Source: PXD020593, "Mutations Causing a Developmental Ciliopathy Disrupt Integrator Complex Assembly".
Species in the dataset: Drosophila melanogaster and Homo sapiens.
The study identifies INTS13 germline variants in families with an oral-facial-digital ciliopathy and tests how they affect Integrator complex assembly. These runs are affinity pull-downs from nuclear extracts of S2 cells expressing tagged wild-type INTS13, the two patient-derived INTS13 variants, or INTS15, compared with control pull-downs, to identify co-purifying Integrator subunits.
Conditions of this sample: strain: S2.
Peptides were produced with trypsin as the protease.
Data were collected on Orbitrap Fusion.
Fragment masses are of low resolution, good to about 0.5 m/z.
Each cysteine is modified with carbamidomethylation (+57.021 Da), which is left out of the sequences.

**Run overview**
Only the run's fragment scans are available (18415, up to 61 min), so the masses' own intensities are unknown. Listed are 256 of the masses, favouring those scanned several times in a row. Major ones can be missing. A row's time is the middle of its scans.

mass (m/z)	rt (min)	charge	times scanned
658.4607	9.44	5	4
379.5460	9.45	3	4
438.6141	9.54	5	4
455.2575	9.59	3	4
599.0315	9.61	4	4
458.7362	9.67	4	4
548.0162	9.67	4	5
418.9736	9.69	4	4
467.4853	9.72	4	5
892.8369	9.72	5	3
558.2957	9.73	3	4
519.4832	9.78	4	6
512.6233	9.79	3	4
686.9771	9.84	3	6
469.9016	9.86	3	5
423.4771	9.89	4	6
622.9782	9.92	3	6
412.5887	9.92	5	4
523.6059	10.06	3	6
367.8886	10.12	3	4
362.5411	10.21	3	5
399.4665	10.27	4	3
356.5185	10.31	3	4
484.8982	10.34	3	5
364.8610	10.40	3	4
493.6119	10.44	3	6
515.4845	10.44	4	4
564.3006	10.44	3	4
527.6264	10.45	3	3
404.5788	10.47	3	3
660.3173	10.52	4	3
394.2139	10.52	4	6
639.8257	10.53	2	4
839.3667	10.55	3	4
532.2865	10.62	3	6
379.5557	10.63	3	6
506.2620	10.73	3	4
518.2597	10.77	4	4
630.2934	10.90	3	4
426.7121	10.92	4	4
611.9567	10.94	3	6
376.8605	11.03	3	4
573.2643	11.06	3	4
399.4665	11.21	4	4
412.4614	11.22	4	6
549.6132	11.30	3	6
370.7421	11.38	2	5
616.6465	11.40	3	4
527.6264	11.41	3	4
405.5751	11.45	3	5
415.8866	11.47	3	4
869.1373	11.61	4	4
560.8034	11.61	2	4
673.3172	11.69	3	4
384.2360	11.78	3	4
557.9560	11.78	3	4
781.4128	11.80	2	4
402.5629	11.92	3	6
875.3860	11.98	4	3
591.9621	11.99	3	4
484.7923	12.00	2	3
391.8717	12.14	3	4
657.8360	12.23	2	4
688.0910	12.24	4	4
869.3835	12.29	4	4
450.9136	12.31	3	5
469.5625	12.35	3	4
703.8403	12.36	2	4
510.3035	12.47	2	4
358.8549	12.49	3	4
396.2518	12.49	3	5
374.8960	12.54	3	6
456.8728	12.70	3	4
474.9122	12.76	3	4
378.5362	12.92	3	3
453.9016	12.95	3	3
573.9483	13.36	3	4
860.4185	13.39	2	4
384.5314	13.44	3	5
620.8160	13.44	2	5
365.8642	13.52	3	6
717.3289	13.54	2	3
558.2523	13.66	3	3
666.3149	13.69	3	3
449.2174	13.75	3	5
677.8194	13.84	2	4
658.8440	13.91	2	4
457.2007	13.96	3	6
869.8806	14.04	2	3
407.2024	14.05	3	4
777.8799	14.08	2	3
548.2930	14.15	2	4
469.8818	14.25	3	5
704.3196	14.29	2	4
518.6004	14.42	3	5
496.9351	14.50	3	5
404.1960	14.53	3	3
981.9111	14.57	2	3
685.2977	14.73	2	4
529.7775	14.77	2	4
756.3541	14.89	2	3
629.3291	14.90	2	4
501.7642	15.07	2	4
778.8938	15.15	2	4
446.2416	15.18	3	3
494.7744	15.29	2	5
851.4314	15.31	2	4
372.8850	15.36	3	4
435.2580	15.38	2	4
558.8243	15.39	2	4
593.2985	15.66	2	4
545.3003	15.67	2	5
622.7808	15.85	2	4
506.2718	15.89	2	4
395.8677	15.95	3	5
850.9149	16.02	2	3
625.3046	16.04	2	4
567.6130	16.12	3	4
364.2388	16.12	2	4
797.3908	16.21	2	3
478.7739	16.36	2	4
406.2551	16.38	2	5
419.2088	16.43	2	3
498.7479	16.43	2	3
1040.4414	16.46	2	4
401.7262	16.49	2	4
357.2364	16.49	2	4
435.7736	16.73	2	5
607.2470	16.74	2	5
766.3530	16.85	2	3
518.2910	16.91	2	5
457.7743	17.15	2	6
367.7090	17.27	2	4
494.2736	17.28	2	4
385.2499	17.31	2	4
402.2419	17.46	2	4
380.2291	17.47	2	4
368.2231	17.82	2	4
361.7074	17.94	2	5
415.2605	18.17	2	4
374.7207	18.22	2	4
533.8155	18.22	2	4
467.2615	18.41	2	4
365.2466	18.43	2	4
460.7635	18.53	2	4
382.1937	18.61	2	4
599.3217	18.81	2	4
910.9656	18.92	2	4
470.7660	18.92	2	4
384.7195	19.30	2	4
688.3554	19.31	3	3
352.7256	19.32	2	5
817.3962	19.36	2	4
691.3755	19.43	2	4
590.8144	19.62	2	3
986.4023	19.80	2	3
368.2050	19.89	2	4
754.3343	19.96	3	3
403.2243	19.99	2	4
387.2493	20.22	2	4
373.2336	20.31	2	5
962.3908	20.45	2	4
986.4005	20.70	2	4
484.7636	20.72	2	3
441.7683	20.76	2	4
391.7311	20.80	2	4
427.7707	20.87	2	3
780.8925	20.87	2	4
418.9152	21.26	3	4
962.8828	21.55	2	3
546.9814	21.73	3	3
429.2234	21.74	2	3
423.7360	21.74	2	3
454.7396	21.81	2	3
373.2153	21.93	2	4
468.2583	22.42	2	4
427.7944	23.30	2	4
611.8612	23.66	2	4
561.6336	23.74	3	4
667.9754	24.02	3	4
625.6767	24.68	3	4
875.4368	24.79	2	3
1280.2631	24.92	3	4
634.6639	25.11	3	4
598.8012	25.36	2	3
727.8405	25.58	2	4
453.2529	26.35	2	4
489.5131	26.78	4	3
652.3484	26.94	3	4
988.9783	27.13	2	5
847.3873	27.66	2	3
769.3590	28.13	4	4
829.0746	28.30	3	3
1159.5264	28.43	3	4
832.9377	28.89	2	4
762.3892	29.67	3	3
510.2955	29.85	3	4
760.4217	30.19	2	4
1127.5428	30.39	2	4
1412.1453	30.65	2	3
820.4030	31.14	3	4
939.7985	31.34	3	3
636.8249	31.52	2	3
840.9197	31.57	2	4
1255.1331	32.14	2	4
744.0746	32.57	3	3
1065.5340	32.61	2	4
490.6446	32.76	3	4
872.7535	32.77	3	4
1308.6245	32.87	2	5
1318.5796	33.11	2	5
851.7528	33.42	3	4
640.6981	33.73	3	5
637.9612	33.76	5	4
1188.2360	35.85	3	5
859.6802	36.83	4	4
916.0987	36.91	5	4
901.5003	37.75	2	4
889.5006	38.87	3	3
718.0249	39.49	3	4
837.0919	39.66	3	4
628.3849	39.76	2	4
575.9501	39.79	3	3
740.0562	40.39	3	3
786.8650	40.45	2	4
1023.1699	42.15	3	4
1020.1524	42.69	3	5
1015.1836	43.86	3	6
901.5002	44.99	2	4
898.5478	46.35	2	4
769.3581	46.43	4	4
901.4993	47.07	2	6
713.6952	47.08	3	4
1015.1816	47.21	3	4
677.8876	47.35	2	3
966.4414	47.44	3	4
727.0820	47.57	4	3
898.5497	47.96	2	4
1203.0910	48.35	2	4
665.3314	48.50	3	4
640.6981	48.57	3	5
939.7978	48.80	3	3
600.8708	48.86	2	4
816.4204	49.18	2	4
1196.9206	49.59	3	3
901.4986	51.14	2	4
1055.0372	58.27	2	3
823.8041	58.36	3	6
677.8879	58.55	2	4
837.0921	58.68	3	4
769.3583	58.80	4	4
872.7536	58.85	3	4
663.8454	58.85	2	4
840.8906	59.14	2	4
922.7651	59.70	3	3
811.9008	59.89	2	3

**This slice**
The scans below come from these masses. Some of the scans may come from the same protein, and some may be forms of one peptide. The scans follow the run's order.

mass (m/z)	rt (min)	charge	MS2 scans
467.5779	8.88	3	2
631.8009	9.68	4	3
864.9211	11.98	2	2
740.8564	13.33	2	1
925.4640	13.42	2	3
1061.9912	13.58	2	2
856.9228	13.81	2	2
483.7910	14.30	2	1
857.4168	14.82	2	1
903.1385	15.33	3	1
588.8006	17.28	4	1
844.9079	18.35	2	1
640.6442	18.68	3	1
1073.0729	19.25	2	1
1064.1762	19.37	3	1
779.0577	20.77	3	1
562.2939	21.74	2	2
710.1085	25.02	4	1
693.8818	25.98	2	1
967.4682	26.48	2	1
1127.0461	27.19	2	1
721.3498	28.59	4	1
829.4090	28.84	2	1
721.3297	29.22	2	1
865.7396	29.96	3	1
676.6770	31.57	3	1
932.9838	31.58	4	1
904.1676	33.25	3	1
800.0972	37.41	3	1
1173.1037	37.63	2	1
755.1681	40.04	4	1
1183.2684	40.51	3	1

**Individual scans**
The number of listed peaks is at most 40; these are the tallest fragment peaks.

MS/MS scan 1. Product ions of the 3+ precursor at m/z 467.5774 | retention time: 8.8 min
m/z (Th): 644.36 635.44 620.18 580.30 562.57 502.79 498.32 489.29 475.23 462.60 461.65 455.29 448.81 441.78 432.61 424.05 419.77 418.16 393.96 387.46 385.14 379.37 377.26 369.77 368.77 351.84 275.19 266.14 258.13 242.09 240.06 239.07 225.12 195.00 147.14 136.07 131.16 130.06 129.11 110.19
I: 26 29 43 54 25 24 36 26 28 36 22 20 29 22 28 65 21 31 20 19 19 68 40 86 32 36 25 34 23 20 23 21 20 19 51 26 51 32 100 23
Matches:
* LQHQHHTLMQK	high, 99%
Matched peaks: 129.11 y(1)-H2O, 379.37 y(6)^2, 580.30 y(9)^2, 147.14 y(1), 498.32 b(8)^2, 635.44 y(10)-H2O^2, 489.29 b(4)-H2O or b(8)-H2O^2, 644.36 b(5) or y(10)^2, 275.19 y(2), 502.79 y(8)-H2O^2, 258.13 y(2)-NH3, 110.19 imm H, 441.78 b(7)^2, 461.65 parent-H2O^3, 242.09 b(2), 225.12 b(2)-NH3, 387.46 y(9)^3

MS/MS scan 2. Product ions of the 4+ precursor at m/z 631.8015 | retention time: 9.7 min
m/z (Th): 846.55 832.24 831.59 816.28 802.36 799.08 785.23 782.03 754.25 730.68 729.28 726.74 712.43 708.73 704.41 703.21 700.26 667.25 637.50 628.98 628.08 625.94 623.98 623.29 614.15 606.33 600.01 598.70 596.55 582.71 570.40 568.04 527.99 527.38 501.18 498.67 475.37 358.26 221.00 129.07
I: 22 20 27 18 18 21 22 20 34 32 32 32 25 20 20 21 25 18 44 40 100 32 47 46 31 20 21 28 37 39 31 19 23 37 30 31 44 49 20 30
Matches:
* SSNHNQIHHHPYQQSDLQTPR	fairly high, 90%
Matched peaks: 596.55 b(10)^2, 726.74 b(12)^2, 729.28 y(6), 614.15 y(5), 570.40 b(14)^3, 501.18 y(4), 700.26 y(17)^3, 782.03 b(13)-H2O^2, 816.28 y(7), 667.25 y(11)^2

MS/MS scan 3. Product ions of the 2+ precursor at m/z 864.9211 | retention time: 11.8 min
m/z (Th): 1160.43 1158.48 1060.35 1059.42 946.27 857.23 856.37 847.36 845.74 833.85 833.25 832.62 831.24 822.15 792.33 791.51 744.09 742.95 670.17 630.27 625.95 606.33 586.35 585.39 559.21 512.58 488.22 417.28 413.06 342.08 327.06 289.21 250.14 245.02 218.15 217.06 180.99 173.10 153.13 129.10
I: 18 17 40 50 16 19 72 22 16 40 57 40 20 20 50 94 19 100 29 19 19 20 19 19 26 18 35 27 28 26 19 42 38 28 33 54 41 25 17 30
Matches:
* M(+15.99)PPASAVNNSNAAAQAAK	high, 99%
Matched peaks: 742.95 y(16)^2, 791.51 y(17)^2, 217.06 a(2), 1059.42 y(11), 289.21 y(3), 1060.35 y(11) M+1, 488.22 y(5), 129.10 y(1)-H2O, 670.17 b(7), 413.06 b(4), 245.02 b(2), 417.28 y(4), 342.08 b(3), 559.21 y(6), 606.33 y(13)-H2O^2, 831.24 y(9), 630.27 y(7), 1158.48 y(12)

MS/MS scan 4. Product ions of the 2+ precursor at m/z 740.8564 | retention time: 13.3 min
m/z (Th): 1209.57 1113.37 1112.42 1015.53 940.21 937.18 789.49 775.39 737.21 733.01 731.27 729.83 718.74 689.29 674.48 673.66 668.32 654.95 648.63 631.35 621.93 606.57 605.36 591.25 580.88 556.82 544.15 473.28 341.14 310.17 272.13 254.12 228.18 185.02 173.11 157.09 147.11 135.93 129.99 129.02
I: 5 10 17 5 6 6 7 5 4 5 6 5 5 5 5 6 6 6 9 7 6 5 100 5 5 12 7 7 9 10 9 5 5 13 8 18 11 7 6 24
Matches:
* SPSPPSQQQAYYK	high, 99%
Matched peaks: 605.36 y(10)^2, 129.02 y(1)-H2O, 157.09 a(2), 1112.42 y(9), 185.02 b(2), 556.82 y(9)^2, 147.11 y(1), 310.17 y(2), 1113.37 y(9) M+1, 648.63 y(11)^2, 272.13 b(3), 341.14 a(4), 135.93 imm Y, 544.15 y(4), 473.28 y(3), 1015.53 y(8), 1209.57 y(10), 254.12 b(3)-H2O

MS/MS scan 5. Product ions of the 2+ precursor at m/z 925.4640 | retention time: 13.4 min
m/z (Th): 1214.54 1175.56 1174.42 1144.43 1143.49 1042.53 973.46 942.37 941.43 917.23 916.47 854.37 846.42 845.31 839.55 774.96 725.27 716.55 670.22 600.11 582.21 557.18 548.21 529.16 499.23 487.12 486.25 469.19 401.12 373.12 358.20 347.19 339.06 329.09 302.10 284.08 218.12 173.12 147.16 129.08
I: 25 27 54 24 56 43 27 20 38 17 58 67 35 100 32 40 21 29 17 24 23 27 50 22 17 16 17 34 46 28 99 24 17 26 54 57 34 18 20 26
Matches: no confident match

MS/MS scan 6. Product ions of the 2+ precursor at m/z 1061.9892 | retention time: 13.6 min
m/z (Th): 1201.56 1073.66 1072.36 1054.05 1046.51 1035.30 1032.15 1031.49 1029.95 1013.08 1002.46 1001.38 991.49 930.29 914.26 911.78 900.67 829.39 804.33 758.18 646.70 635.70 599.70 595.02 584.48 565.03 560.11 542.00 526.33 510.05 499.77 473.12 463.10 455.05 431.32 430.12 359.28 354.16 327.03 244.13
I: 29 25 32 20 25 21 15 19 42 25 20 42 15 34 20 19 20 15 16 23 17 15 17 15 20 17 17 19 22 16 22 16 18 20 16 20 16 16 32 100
Matches:
* STSSSQQSEEAATTQAVADPK	fairly high, 90%
Matched peaks: 244.13 y(2), 1001.38 y(10), 930.29 y(9), 1072.36 y(11), 1201.56 y(12), 1002.46 y(10) M+1, 430.12 y(4), 560.11 b(6)-H2O, 359.28 y(3), 829.39 y(8)

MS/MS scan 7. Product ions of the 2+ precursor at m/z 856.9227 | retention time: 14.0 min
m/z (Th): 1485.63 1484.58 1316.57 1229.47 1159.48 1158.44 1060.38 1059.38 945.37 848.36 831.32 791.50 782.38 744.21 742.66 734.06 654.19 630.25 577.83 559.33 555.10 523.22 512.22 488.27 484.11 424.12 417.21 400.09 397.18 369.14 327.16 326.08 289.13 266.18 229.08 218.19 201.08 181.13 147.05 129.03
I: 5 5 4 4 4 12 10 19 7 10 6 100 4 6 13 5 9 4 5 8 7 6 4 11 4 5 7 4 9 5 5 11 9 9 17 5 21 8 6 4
Against scan 3, the neutral mass is about 16.00 Da lighter. The peaks in common include scan 3's y(5), y(6), y(7), y(9), y(11), y(12), y(16)^2 and y(17)^2. Shifted by that mass: that scan's b(2) to 229.08, b(3) to 326.08, b(4) to 397.18, b(7) to 654.19.
Matches:
* MPPASAVNNSNAAAQAAK	high, 99%
Matched peaks: 791.50 y(17)^2, 201.08 a(2) or y(2)-NH3, 1059.38 y(11), 229.08 b(2), 742.66 y(16)^2, 1158.44 y(12), 488.27 y(5), 326.08 b(3), 1060.38 y(11) M+1, 654.19 b(7), 289.13 y(3), 397.18 b(4), 559.33 y(6), 417.21 y(4), 555.10 b(6), 945.37 y(10), 831.32 y(9), 744.21 y(8), 147.05 y(1), 1484.58 y(16), 218.19 y(2), 369.14 a(4), 1485.63 y(16) M+1, 630.25 y(7), 1159.48 y(12) M+1, 484.11 b(5), 1229.47 y(13), 129.03 y(1)-H2O, 1316.57 y(14), 400.09 y(4)-NH3, 782.38 y(17)-H2O^2

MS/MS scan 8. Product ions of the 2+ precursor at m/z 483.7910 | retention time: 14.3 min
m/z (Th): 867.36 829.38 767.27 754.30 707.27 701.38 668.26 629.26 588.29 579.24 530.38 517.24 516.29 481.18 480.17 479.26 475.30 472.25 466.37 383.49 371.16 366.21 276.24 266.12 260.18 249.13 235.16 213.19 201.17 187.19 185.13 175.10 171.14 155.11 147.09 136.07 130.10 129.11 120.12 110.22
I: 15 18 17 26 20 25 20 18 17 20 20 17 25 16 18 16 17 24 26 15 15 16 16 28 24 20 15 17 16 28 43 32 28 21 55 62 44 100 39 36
Matches:
* HQLTVQLK	high, 99%
Matched peaks: 129.11 y(1)-H2O, 147.09 y(1), 266.12 b(2), 701.38 y(6), 260.18 y(2), 579.24 b(5), 249.13 b(2)-NH3, 707.27 b(6), 829.38 y(7), 480.17 b(4), 588.29 y(5), 371.16 y(3)-NH3

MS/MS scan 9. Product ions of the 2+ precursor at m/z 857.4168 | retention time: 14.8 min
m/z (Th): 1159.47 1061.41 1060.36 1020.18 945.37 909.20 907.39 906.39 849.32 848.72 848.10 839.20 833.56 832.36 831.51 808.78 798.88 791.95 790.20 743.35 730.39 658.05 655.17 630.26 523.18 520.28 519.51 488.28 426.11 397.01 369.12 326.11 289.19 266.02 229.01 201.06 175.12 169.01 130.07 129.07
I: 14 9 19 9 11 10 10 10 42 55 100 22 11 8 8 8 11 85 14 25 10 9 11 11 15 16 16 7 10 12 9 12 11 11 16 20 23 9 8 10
Compared with scan 7, this peptide measures about 0.99 Da heavier. The peaks in common include scan 7's b(2), b(3), b(4), y(3), y(5), y(7), y(10) and y(17)^2.
Matches:
* MPPASAVN(+0.98)NSNAAAQAAK	medium, 65%
* MPPASAVNNSN(+0.98)AAAQAAK	very low, 15%
* MPPASAVNN(+0.98)SNAAAQAAK	very low, 15%
These differ only in where the modification sits.
Matched peaks (first sequence): 848.10 parent-H2O^2, 791.95 y(17)^2, 743.35 y(16)^2, 201.06 a(2) or y(2)-NH3, 1060.36 y(11), 229.01 b(2), 1159.47 y(12), 326.11 b(3), 397.01 b(4), 630.26 y(7), 945.37 y(10), 289.19 y(3), 129.07 y(1)-H2O, 1061.41 y(11) M+1, 369.12 a(4), 488.28 y(5)

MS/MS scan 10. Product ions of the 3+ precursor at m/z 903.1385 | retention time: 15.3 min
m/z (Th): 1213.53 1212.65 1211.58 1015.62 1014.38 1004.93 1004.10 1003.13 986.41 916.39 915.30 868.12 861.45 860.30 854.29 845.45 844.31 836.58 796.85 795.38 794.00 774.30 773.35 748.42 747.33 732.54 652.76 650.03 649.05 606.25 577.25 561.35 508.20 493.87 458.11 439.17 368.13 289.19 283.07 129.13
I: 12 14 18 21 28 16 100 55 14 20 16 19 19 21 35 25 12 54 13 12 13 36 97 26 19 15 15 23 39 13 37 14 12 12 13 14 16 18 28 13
Matches:
* GAAPGPQQQQHLPGQPAGAAAPVPPAHR at M+1	fairly high, 90%
Matched peaks: 773.35 y(7), 836.58 y(25)^3, 577.25 y(5), 774.30 y(7) M+1, 748.42 b(15)^2, 860.30 y(26)^3, 747.33 y(16)^2, 289.19 y(5)^2, 1211.58 y(13), 915.30 y(9), 561.35 b(7)-H2O, 1212.65 y(13) M+1, 986.41 y(10), 606.25 y(13)^2, 796.85 b(16)^2, 458.11 y(9)^2, 129.13 b(2), 844.31 y(8), 493.87 y(10)^2

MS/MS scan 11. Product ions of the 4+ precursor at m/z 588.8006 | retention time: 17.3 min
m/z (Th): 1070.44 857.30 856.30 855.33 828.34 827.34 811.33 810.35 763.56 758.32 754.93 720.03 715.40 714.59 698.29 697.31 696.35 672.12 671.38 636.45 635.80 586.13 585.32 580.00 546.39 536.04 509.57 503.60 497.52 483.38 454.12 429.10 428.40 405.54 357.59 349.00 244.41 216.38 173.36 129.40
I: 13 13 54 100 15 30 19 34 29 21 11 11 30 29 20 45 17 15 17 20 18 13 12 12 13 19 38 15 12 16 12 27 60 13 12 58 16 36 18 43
Matches:
* QAYHVDLPSATVSKPPDSQSPK	fairly high, 90%
Matched peaks: 855.33 y(8), 428.40 y(8)^2, 856.30 y(8) M+1, 509.57 y(15)^3, 810.35 b(7)-NH3, 827.34 b(7), 763.56 y(15)^2, 758.32 y(7), 536.04 y(10)^2, 811.33 b(7)-NH3 M+1, 635.80 y(12)^2, 671.38 y(13)^2, 696.35 b(6)-H2O, 828.34 b(7) M+1, 1070.44 y(10), 546.39 y(5), 357.59 b(6)^2, 585.32 y(11)^2 or y(17)^3

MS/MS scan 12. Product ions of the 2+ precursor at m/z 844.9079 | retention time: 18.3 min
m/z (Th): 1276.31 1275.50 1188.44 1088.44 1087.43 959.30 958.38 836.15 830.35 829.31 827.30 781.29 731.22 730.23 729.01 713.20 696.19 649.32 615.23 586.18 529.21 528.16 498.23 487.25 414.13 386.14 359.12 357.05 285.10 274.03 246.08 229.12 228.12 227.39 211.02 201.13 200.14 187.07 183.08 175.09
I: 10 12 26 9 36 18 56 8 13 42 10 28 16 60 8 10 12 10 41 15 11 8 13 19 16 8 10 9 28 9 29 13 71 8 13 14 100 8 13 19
Matches:
* NLGESTEEVDQQIAR	high, 99%
Matched peaks: 200.14 a(2), 228.12 b(2), 730.23 y(6), 958.38 y(8), 829.31 y(7), 615.23 y(5), 1087.43 y(9), 246.08 y(2), 285.10 b(3), 1188.44 y(10), 487.25 y(4), 175.09 y(1), 414.13 b(4), 830.35 y(7) M+1, 211.02 b(2)-NH3, 1275.50 y(11), 713.20 b(7)-H2O, 1276.31 y(11) M+1, 359.12 y(3), 1088.44 y(9) M+1, 386.14 a(4)

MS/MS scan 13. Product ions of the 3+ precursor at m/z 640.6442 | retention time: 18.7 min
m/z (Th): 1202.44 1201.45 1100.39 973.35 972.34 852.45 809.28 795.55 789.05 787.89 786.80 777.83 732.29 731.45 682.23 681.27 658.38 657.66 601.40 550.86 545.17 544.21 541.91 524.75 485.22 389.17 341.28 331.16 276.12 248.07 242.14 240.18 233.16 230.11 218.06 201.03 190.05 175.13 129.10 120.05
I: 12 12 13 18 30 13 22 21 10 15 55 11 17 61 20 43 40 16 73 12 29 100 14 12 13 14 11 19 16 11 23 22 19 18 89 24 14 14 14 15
Matches:
* GCIQFITQYQHPSGQR	high, 99%
Matched peaks: 544.21 y(5), 218.06 b(2), 601.40 y(10)^2, 731.45 y(12)^2, 681.27 y(6), 972.34 y(8), 545.17 y(5) M+1, 809.28 y(7) or b(14)^2, 795.55 y(13)^2, 682.23 y(6) M+1, 331.16 b(3), 973.35 y(8) M+1, 230.11 b(4)^2, 657.66 y(11)^2, 120.05 imm F, 541.91 y(9)-H2O^2, 190.05 a(2), 175.13 y(1), 1100.39 y(9), 550.86 y(9)^2, 1201.45 y(10), 341.28 y(6)^2

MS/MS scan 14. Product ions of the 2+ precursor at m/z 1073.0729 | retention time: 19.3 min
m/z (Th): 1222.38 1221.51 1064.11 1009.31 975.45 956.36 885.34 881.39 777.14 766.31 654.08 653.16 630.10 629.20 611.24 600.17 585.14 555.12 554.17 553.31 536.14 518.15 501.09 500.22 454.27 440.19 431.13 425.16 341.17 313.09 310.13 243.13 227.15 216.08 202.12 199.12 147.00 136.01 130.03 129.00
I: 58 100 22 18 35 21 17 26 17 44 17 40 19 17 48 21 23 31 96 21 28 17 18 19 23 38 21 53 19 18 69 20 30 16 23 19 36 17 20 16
Matches:
* ILINVNQEPPAAATSSVHQR	fairly high, 90%
Matched peaks: 1221.51 y(12), 1222.38 y(12) M+1, 611.24 y(12)^2, 440.19 y(3), 227.15 b(2), 454.27 b(4), 1064.11 parent-H2O^2, 553.31 b(5), 956.36 y(9), 199.12 a(2), 885.34 y(8)

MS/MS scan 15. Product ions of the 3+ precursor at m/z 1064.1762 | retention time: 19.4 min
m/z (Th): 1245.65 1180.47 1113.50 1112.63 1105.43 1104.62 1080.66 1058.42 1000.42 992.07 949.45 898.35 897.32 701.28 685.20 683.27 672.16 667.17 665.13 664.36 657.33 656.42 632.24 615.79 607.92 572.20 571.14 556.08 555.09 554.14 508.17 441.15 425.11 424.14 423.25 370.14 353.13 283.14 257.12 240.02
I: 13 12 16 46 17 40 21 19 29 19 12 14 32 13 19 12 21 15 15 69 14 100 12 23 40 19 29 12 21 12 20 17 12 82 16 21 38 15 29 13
Matches:
* QQLAMLPGQPGAPSGSGSAQPPPGQQM(+15.99)HYTR	fairly high, 90%
Matched peaks: 424.14 b(4)-NH3, 664.36 y(11)^2, 1112.63 y(22)^2, 353.13 b(3)-NH3, 257.12 b(2), 1000.42 y(19)^2, 615.79 y(10)^2, 555.09 b(5)-NH3, 370.14 b(3), 1058.42 parent-H2O^3, 441.15 b(4), 423.25 b(4)-H2O, 667.17 y(19)^3 or b(6)-H2O, 240.02 b(2)-NH3, 425.11 b(4)-NH3 M+1, 949.45 b(9)-H2O, 554.14 b(5)-H2O

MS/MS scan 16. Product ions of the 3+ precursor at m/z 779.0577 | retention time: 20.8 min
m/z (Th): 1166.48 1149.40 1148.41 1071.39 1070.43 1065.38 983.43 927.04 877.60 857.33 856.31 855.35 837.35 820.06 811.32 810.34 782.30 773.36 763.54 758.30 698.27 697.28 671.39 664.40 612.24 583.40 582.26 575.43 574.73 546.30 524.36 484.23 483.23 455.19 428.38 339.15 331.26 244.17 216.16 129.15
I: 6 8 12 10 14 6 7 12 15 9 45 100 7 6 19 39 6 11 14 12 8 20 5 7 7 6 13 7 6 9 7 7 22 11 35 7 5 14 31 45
Compared with scan 11, the neutral mass is about 17.02 Da lighter. The peaks in common include scan 11's y(5), y(7), y(8), y(8)^2, y(10), y(13)^2 and y(15)^2. Moved by the same mass: that scan's b(7) to 810.34.
Matches:
* (-17.03)-QAYHVDLPSATVSKPPDSQSPK	high, 99%
Matched peaks: 855.35 y(8), 129.15 y(1)-H2O, 856.31 y(8) M+1, 810.34 b(7), 428.38 y(8)^2, 483.23 b(4), 697.28 b(6), 811.32 b(7) M+1, 877.60 y(17)^2, 1070.43 y(10), 763.54 y(15)^2, 244.17 y(2), 582.26 b(5), 758.30 y(7), 927.04 y(18)^2, 773.36 parent-H2O^3, 455.19 a(4), 1071.39 y(10) M+1, 546.30 y(5), 698.27 b(6) M+1, 837.35 y(8)-H2O, 983.43 y(9), 484.23 b(4) M+1, 583.40 b(5) M+1, 820.06 y(16)^2, 1065.38 b(10), 1166.48 b(11), 574.73 b(11)-H2O^2, 782.30 a(7), 671.39 y(13)^2

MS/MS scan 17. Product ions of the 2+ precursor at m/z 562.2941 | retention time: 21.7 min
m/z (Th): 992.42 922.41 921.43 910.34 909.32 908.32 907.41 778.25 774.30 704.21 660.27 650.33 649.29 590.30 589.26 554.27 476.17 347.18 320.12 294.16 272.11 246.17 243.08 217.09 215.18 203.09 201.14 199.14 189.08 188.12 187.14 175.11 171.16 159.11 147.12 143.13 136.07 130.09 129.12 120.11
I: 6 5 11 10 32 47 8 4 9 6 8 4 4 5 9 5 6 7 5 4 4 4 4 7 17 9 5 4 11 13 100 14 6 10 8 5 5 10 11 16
Matches:
* MAFNATLEVK	high, 99%
Matched peaks: 120.11 imm F, 175.11 a(2), 921.43 y(8), 129.12 y(1)-H2O, 774.30 y(7), 589.26 y(5), 203.09 b(2), 147.12 y(1), 660.27 y(6), 992.42 y(9), 922.41 y(8) M+1, 246.17 y(2)

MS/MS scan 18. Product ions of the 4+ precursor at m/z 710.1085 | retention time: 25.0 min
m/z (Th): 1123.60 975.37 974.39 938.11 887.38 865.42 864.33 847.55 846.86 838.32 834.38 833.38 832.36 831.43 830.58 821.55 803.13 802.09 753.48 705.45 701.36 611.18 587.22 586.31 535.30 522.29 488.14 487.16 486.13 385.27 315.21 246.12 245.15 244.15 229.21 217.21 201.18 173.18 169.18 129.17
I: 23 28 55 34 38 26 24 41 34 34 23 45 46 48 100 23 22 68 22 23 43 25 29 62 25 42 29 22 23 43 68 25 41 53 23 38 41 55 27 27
Matches:
* IMTFVGGPCSQGPGQVVDDELKHPIR	fairly high, 90%
Matched peaks: 830.58 y(15)^2, 802.09 y(14)^2, 385.27 y(3), 522.29 y(4), 217.21 a(2), 938.11 y(17)^2, 865.42 y(24)^3, 535.30 y(14)^3, 1123.60 y(21)^2, 821.55 y(15)-H2O^2, 753.48 y(13)^2

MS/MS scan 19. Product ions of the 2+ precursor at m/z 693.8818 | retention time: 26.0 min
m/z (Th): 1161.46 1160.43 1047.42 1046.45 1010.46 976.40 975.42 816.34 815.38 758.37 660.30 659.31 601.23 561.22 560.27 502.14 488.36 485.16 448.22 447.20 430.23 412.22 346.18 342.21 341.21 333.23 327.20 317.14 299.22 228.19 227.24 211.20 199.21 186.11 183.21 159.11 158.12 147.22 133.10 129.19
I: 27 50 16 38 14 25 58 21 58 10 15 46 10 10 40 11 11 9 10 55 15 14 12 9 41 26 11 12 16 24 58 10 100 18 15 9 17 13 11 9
Matches:
* ILNACGVVINWK	high, 99%
Matched peaks: 199.21 a(2), 815.38 y(7), 975.42 y(8), 227.24 b(2), 447.20 y(3), 1160.43 y(10), 659.31 y(5), 341.21 b(3), 560.27 y(4), 1046.45 y(9), 1161.46 y(10) M+1, 333.23 y(2), 976.40 y(8) M+1, 816.34 y(7) M+1, 1047.42 y(9) M+1, 660.30 y(5) M+1, 430.23 y(3)-NH3, 412.22 b(4), 147.22 y(1), 488.36 y(8)^2, 758.37 y(6), 561.22 y(4) M+1, 448.22 y(3) M+1, 601.23 a(6), 129.19 y(1)-H2O

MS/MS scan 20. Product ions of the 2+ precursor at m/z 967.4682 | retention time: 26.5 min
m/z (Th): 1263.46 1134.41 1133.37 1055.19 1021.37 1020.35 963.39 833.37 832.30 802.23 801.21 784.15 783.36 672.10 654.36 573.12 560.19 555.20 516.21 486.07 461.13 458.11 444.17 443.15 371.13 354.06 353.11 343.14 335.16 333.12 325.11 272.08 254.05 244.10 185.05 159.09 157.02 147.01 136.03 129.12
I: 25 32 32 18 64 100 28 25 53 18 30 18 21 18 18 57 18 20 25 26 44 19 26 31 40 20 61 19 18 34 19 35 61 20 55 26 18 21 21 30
Matches:
* SPSVSDVEIGMGNTVQWK	high, 99%
Matched peaks: 1020.35 y(9), 1021.37 y(9) M+1, 254.05 b(3)-H2O, 353.11 b(4)-H2O, 573.12 b(6), 185.05 b(2), 832.30 y(7), 461.13 y(3), 371.13 b(4), 272.08 b(3), 333.12 y(2), 1133.37 y(10), 443.15 y(3)-H2O, 801.21 b(8), 963.39 y(8), 159.09 imm W, 833.37 y(7) M+1, 147.01 y(1), 783.36 b(8)-H2O, 354.06 b(4)-H2O M+1, 244.10 a(3), 555.20 b(6)-H2O, 343.14 a(4), 458.11 b(5), 157.02 a(2), 560.19 y(4), 802.23 b(8) M+1, 672.10 b(7)

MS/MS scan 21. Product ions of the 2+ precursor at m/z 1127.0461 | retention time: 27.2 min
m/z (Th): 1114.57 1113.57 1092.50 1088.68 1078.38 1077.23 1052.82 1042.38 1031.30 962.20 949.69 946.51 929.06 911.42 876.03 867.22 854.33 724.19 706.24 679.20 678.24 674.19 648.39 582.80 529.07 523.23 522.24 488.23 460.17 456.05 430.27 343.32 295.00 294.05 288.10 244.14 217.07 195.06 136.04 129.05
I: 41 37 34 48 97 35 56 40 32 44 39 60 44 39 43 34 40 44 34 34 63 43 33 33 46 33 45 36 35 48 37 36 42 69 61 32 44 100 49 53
Matches: none found

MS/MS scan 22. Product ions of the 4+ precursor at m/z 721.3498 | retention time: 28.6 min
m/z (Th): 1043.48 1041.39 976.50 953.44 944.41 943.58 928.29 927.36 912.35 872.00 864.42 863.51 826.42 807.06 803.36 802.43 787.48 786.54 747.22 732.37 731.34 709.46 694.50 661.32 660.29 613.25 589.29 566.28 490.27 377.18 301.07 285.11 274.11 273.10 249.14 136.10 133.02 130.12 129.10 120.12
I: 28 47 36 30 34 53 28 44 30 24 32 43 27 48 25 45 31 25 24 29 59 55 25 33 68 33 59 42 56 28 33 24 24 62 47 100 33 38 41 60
Matches:
* NWADATSNVHHISAGFDQEAAAVLMAR	fairly high, 90%
Matched peaks: 660.29 y(6), 273.10 a(2), 120.12 imm F, 589.29 y(5), 731.34 y(7), 490.27 y(4), 1041.39 b(19)^2, 802.43 y(8), 976.50 b(18)^2, 301.07 b(2), 661.32 y(6) M+1, 912.35 b(17)^2, 953.44 y(18)-H2O^2, 732.37 y(7) M+1, 377.18 y(3), 803.36 y(8) M+1, 694.50 b(19)^3

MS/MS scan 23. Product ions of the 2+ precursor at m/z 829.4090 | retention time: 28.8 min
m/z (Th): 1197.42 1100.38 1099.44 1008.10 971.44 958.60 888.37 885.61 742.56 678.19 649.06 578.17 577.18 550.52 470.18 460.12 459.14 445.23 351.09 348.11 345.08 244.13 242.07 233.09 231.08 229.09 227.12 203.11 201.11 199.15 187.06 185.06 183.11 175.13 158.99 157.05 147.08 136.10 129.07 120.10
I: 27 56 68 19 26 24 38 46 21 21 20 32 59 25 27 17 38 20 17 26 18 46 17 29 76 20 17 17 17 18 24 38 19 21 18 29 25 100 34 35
Matches:
* ALYLGDNDFEYIPK	fairly high, 90%
Matched peaks: 136.10 imm Y, 244.13 y(2), 185.06 b(2), 120.10 imm F, 129.07 y(1)-H2O, 157.05 a(2), 1197.42 y(10), 348.11 b(3), 147.08 y(1), 227.12 y(2)-NH3

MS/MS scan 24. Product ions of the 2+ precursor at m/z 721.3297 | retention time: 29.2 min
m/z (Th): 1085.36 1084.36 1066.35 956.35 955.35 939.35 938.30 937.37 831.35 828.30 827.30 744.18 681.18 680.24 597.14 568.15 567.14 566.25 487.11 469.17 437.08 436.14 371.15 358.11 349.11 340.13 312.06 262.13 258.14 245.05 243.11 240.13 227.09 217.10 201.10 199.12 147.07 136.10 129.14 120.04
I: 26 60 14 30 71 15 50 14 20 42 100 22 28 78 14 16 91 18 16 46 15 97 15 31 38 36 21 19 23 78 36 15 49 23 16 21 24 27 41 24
Matches:
* EDLEQFLMSSDK	high, 99%
Matched peaks: 827.30 y(7), 436.14 y(4), 567.14 y(5), 680.24 y(6), 245.05 b(2), 955.35 y(8), 1084.36 y(9), 227.09 b(2)-H2O, 469.17 b(4)-H2O, 828.30 y(7) M+1, 349.11 y(3), 340.13 b(3)-H2O, 358.11 b(3), 956.35 y(8) M+1, 681.18 y(6) M+1, 1085.36 y(9) M+1, 120.04 imm F, 147.07 y(1), 217.10 a(2), 744.18 b(6)-H2O, 262.13 y(2), 487.11 b(4), 568.15 y(5) M+1, 437.08 y(4) M+1, 597.14 b(5)-H2O, 937.37 y(8)-H2O, 1066.35 y(9)-H2O

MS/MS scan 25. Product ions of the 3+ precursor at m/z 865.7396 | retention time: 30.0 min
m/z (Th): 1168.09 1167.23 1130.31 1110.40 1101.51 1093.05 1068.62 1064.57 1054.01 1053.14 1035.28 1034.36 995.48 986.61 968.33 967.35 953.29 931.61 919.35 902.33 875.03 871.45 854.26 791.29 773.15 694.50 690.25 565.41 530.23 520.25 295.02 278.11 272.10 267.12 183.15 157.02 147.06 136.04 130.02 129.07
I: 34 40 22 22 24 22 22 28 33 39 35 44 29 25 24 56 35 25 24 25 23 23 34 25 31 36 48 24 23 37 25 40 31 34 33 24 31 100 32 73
Matches:
* AATN(+0.98)GHSVDIYSCALDQTGLLEMK	medium, 75%
Matched peaks: 136.04 imm Y, 129.07 y(1)-H2O, 967.35 b(10), 690.25 y(6), 1034.36 y(9), 278.11 y(2), 520.25 y(4), 1035.28 y(9) M+1, 953.29 b(18)^2, 854.26 b(9), 147.06 y(1), 791.29 y(7), 902.33 y(8)-NH3, 968.33 b(10) M+1, 919.35 y(8), 871.45 y(15)^2, 1110.40 y(20)-NH3^2 or y(20)-H2O^2, 1130.31 b(11)

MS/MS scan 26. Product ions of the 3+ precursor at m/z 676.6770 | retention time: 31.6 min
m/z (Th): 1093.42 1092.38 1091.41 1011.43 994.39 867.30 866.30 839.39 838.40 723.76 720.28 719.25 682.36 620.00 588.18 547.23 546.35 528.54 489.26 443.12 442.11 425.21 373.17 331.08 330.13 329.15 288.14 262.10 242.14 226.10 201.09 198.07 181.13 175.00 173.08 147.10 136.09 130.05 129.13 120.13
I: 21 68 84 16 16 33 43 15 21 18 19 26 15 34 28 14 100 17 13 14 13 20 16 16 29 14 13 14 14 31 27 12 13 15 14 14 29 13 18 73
Matches:
* LSQNFSLFPQFMYHLR	high, 99%
Matched peaks: 546.35 y(8)^2, 1091.41 y(8), 120.13 imm F, 1092.38 y(8) M+1, 866.30 y(6), 620.00 y(9)^2, 136.09 imm Y, 588.18 y(4), 201.09 b(2), 719.25 y(5), 425.21 y(3), 994.39 y(7), 175.00 y(1), 329.15 b(3), 443.12 b(4), 173.08 a(2), 288.14 y(2)

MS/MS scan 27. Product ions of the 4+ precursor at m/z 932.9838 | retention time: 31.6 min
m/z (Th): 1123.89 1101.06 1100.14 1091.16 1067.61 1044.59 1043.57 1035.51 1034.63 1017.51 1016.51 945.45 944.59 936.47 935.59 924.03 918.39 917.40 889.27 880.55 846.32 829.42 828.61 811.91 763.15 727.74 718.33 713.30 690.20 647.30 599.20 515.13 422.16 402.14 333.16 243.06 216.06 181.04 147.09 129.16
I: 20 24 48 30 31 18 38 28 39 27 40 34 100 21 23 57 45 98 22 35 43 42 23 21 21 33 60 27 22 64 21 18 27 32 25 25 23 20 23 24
Matches:
* APSQSQPMQVLHINLDQPTISQADLVAQAGGSLSVK	fairly high, 90%
Matched peaks: 944.59 b(17)^2, 917.40 y(10), 647.30 y(7), 718.33 y(8), 1100.14 b(20)^2, 918.39 y(10) M+1, 846.32 y(9), 829.42 y(9)-NH3, 1016.51 y(11), 880.55 b(16)^2, 1017.51 y(11) M+1, 333.16 y(3), 147.09 y(1), 935.59 b(17)-H2O^2, 599.20 b(6)

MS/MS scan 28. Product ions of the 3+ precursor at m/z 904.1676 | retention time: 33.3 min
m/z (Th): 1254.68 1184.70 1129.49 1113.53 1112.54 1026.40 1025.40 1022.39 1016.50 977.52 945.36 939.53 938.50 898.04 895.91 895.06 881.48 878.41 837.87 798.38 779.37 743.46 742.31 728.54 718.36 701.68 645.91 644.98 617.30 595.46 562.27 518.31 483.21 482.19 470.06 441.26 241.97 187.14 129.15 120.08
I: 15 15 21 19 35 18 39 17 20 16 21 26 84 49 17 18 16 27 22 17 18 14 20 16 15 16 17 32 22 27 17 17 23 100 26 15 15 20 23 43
Matches:
* LAKENELFAIQQAAASSPVFLPPLR	fairly high, 90%
Matched peaks: 482.19 y(4), 938.50 y(8), 898.04 parent-H2O^3, 120.08 imm F, 1025.40 y(9), 1112.54 y(10), 878.41 b(17)-NH3^2 or b(17)-H2O^2, 939.53 y(8) M+1, 483.21 y(4) M+1, 1129.49 b(10), 945.36 b(8), 742.31 y(6), 1016.50 b(9), 1113.53 y(10) M+1, 1026.40 y(9) M+1, 798.38 b(7), 1254.68 y(12), 718.36 y(14)-H2O^2

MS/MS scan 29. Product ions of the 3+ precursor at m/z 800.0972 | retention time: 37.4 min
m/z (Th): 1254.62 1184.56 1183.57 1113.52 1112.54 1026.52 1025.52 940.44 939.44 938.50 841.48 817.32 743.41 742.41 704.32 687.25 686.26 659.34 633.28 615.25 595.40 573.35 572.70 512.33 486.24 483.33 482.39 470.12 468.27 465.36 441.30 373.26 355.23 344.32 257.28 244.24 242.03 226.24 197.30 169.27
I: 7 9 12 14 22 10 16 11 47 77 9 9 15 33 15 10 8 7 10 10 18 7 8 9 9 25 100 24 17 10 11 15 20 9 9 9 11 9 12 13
Relative to scan 28, the neutral mass is about 312.21 Da lighter. Shared peaks include that scan's y(4), y(6), y(8), y(9) and y(12). Shifted by that mass: scan 28's b(7) to 486.24 (b(4) here), b(8) to 633.28 (b(5) here), b(9) to 704.32 (b(6) here), b(10) to 817.32 (b(7) here).
Matches:
* ENELFAIQQAAASSPVFLPPLR	high, 99%
Matched peaks: 482.39 y(4), 938.50 y(8), 939.44 y(8) M+1, 742.41 y(6), 483.33 y(4) M+1, 470.12 y(8)^2, 1112.54 y(10) or b(21)^2, 355.23 b(3)-H2O, 595.40 y(5), 468.27 b(4)-H2O, 1025.52 y(9), 373.26 b(3), 743.41 y(6) M+1, 704.32 b(6), 1183.57 y(11), 687.25 b(13)^2 or b(6)-NH3, 615.25 b(5)-H2O, 1026.52 y(9) M+1, 633.28 b(5), 841.48 y(7), 486.24 b(4), 817.32 b(7), 244.24 b(2), 1184.56 y(11) M+1, 686.26 b(6)-H2O, 572.70 b(10)^2, 1254.62 y(12)

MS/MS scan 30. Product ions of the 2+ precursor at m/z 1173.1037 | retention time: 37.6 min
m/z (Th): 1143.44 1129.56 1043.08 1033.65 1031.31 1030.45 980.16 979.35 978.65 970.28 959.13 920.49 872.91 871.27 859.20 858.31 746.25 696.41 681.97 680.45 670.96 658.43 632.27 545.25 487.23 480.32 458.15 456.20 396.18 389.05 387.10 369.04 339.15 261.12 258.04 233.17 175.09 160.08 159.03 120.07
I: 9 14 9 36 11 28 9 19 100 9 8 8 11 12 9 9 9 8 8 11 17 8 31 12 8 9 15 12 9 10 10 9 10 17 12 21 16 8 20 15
Matches:
* FLQPIGQCDAALGDLLSELQR at M+1	fairly high, 90%
Matched peaks: 978.65 y(18)^2, 1033.65 y(19)-H2O^2, 632.27 y(5), 1030.45 y(9), 233.17 a(2), 261.12 b(2), 175.09 y(1), 458.15 a(4), 545.25 y(4), 1031.31 y(9) M+1, 389.05 b(3), 858.31 y(7)

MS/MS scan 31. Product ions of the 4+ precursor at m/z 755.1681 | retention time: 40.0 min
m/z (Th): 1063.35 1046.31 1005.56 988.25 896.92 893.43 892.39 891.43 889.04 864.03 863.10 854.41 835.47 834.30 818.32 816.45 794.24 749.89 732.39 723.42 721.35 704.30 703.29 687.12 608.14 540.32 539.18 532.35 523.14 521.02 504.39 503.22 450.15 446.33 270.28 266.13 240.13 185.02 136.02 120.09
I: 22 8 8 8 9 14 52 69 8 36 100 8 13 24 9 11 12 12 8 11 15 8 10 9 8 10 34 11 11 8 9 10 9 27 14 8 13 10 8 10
Matches:
* AVAAM(+15.99)TSSSLAGMVPPAALASILPAALPVAPR	low, 50%
* AVAAMTSSSLAGM(+15.99)VPPAALASILPAALPVAPR	very low, 10%
These differ only in where the modification sits.
Matched peaks (first sequence): 863.10 y(18)^2, 891.43 y(9), 539.18 y(5), 446.33 y(9)^2, 1063.35 b(12), 270.28 y(5)^2, 794.24 a(9) or y(8), 532.35 b(12)^2, 723.42 y(7), 540.32 y(5) M+1, 988.25 b(11)-H2O

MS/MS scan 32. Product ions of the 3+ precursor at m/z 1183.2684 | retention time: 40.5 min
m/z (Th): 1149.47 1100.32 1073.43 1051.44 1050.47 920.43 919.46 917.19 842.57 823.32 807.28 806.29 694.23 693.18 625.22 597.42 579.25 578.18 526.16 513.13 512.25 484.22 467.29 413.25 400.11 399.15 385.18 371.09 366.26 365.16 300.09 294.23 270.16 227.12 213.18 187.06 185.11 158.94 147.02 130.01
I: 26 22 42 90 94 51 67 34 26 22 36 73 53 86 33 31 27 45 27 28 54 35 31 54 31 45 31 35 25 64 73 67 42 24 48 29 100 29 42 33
Matches:
* VLGELLESMTSINHATTWSEAQVMLLDNVAFK	high, 99%
Matched peaks: 185.11 a(2), 1050.47 y(9), 693.18 y(6), 806.29 y(7), 919.46 y(8), 294.23 y(2), 365.16 y(3), 512.25 b(5), 213.18 b(2), 399.15 b(4), 578.18 y(5), 147.02 y(1), 1073.43 b(10), 270.16 b(3), 807.28 y(7) M+1, 625.22 b(6), 158.94 imm W, 526.16 y(9)^2, 1149.47 y(10), 823.32 b(8)-H2O, 1100.32 b(20)^2

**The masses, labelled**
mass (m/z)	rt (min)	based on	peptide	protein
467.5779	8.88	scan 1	LQHQHHTLMQK	LD41464p (Q7JQT8)
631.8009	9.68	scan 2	SSNHNQIHHHPYQQSDLQTPR	REPTOR (or a close relative)
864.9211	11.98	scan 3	M(+15.99)PPASAVNNSNAAAQAAK	LD41464p (Q7JQT8)
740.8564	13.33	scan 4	SPSPPSQQQAYYK	LD41464p (Q7JQT8)
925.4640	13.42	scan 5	unknown	-
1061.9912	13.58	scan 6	STSSSQQSEEAATTQAVADPK	loco
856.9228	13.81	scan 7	MPPASAVNNSNAAAQAAK	LD41464p (Q7JQT8)
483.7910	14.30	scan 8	HQLTVQLK	LD41464p (Q7JQT8)
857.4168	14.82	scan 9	MPPASAVN(+0.98)NSNAAAQAAK (site uncertain)	LD41464p (Q7JQT8)
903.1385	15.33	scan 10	GAAPGPQQQQHLPGQPAGAAAPVPPAHR at M+1	Sec23
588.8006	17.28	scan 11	QAYHVDLPSATVSKPPDSQSPK	LD41464p (Q7JQT8)
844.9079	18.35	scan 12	NLGESTEEVDQQIAR	REPTOR
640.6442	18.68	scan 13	GCIQFITQYQHPSGQR	Sec23
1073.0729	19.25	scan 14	ILINVNQEPPAAATSSVHQR	BcDNA.LD23634 (Q9V3Y5)
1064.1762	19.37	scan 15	QQLAMLPGQPGAPSGSGSAQPPPGQQM(+15.99)HYTR	LD41464p (Q7JQT8)
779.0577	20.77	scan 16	(-17.03)-QAYHVDLPSATVSKPPDSQSPK	LD41464p (Q7JQT8)
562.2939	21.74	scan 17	MAFNATLEVK	Sec23
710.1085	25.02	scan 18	IMTFVGGPCSQGPGQVVDDELKHPIR	Sec23
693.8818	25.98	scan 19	ILNACGVVINWK	BcDNA.LD23634 (Q9V3Y5)
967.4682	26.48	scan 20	SPSVSDVEIGMGNTVQWK	Sec23
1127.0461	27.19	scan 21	unknown	-
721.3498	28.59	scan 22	NWADATSNVHHISAGFDQEAAAVLMAR	Sec23
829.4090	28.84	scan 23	ALYLGDNDFEYIPK	ics
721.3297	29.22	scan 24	EDLEQFLMSSDK	Prp40
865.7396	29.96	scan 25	AATN(+0.98)GHSVDIYSCALDQTGLLEMK (uncertain)	Sec23, if the peptide is right
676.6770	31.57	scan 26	LSQNFSLFPQFMYHLR	Sec23
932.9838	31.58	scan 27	APSQSQPMQVLHINLDQPTISQADLVAQAGGSLSVK	LD41464p (Q7JQT8)
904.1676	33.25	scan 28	LAKENELFAIQQAAASSPVFLPPLR	LD41464p (Q7JQT8)
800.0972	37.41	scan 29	ENELFAIQQAAASSPVFLPPLR	LD41464p (Q7JQT8)
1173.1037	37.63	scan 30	FLQPIGQCDAALGDLLSELQR at M+1	Sec23
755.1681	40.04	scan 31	AVAAM(+15.99)TSSSLAGMVPPAALASILPAALPVAPR (only a guess)	Prp40, if the peptide is right
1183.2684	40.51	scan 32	VLGELLESMTSINHATTWSEAQVMLLDNVAFK	Prp40

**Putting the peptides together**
- Scans 1, 3, 4, 7, 8, 9, 11, 15, 16, 27, 28 and 29: 9 peptides of LD41464p (Dmel\CG17002, Q7JQT8). These scans cover residues 1-18, 90-97, 109-144, 157-169, 237-294 and 388-418 of its 421 residues.
- Scans 2 and 12: 2 peptides of Isoform E of Protein CREBRF homolog (REPTOR, Q9VC61-2). These scans cover residues 98-118 and 758-772 of its 814 residues. 1 of the peptides could also come from a close relative.
- Scans 10, 13, 17, 18, 20, 22, 26 and 30: 8 peptides of Protein transport protein SEC23 (Sec23, A0A0B4K5Z8). These scans cover residues 209-257, 294-319, 408-417, 438-455, 485-500, 510-536 and 578-593 of its 781 residues. Scan 25 may belong here too.
- Scans 14 and 19: 2 peptides of BcDNA.LD23634 (BcDNA.LD23634, Q9V3Y5). These scans cover residues 80-91 and 576-595 of its 998 residues.
- Scans 24 and 32: 2 peptides of LD24714p (Prp40, Q9VQK5). These scans cover residues 301-312 and 369-400 of its 806 residues. Scan 31 may belong here too.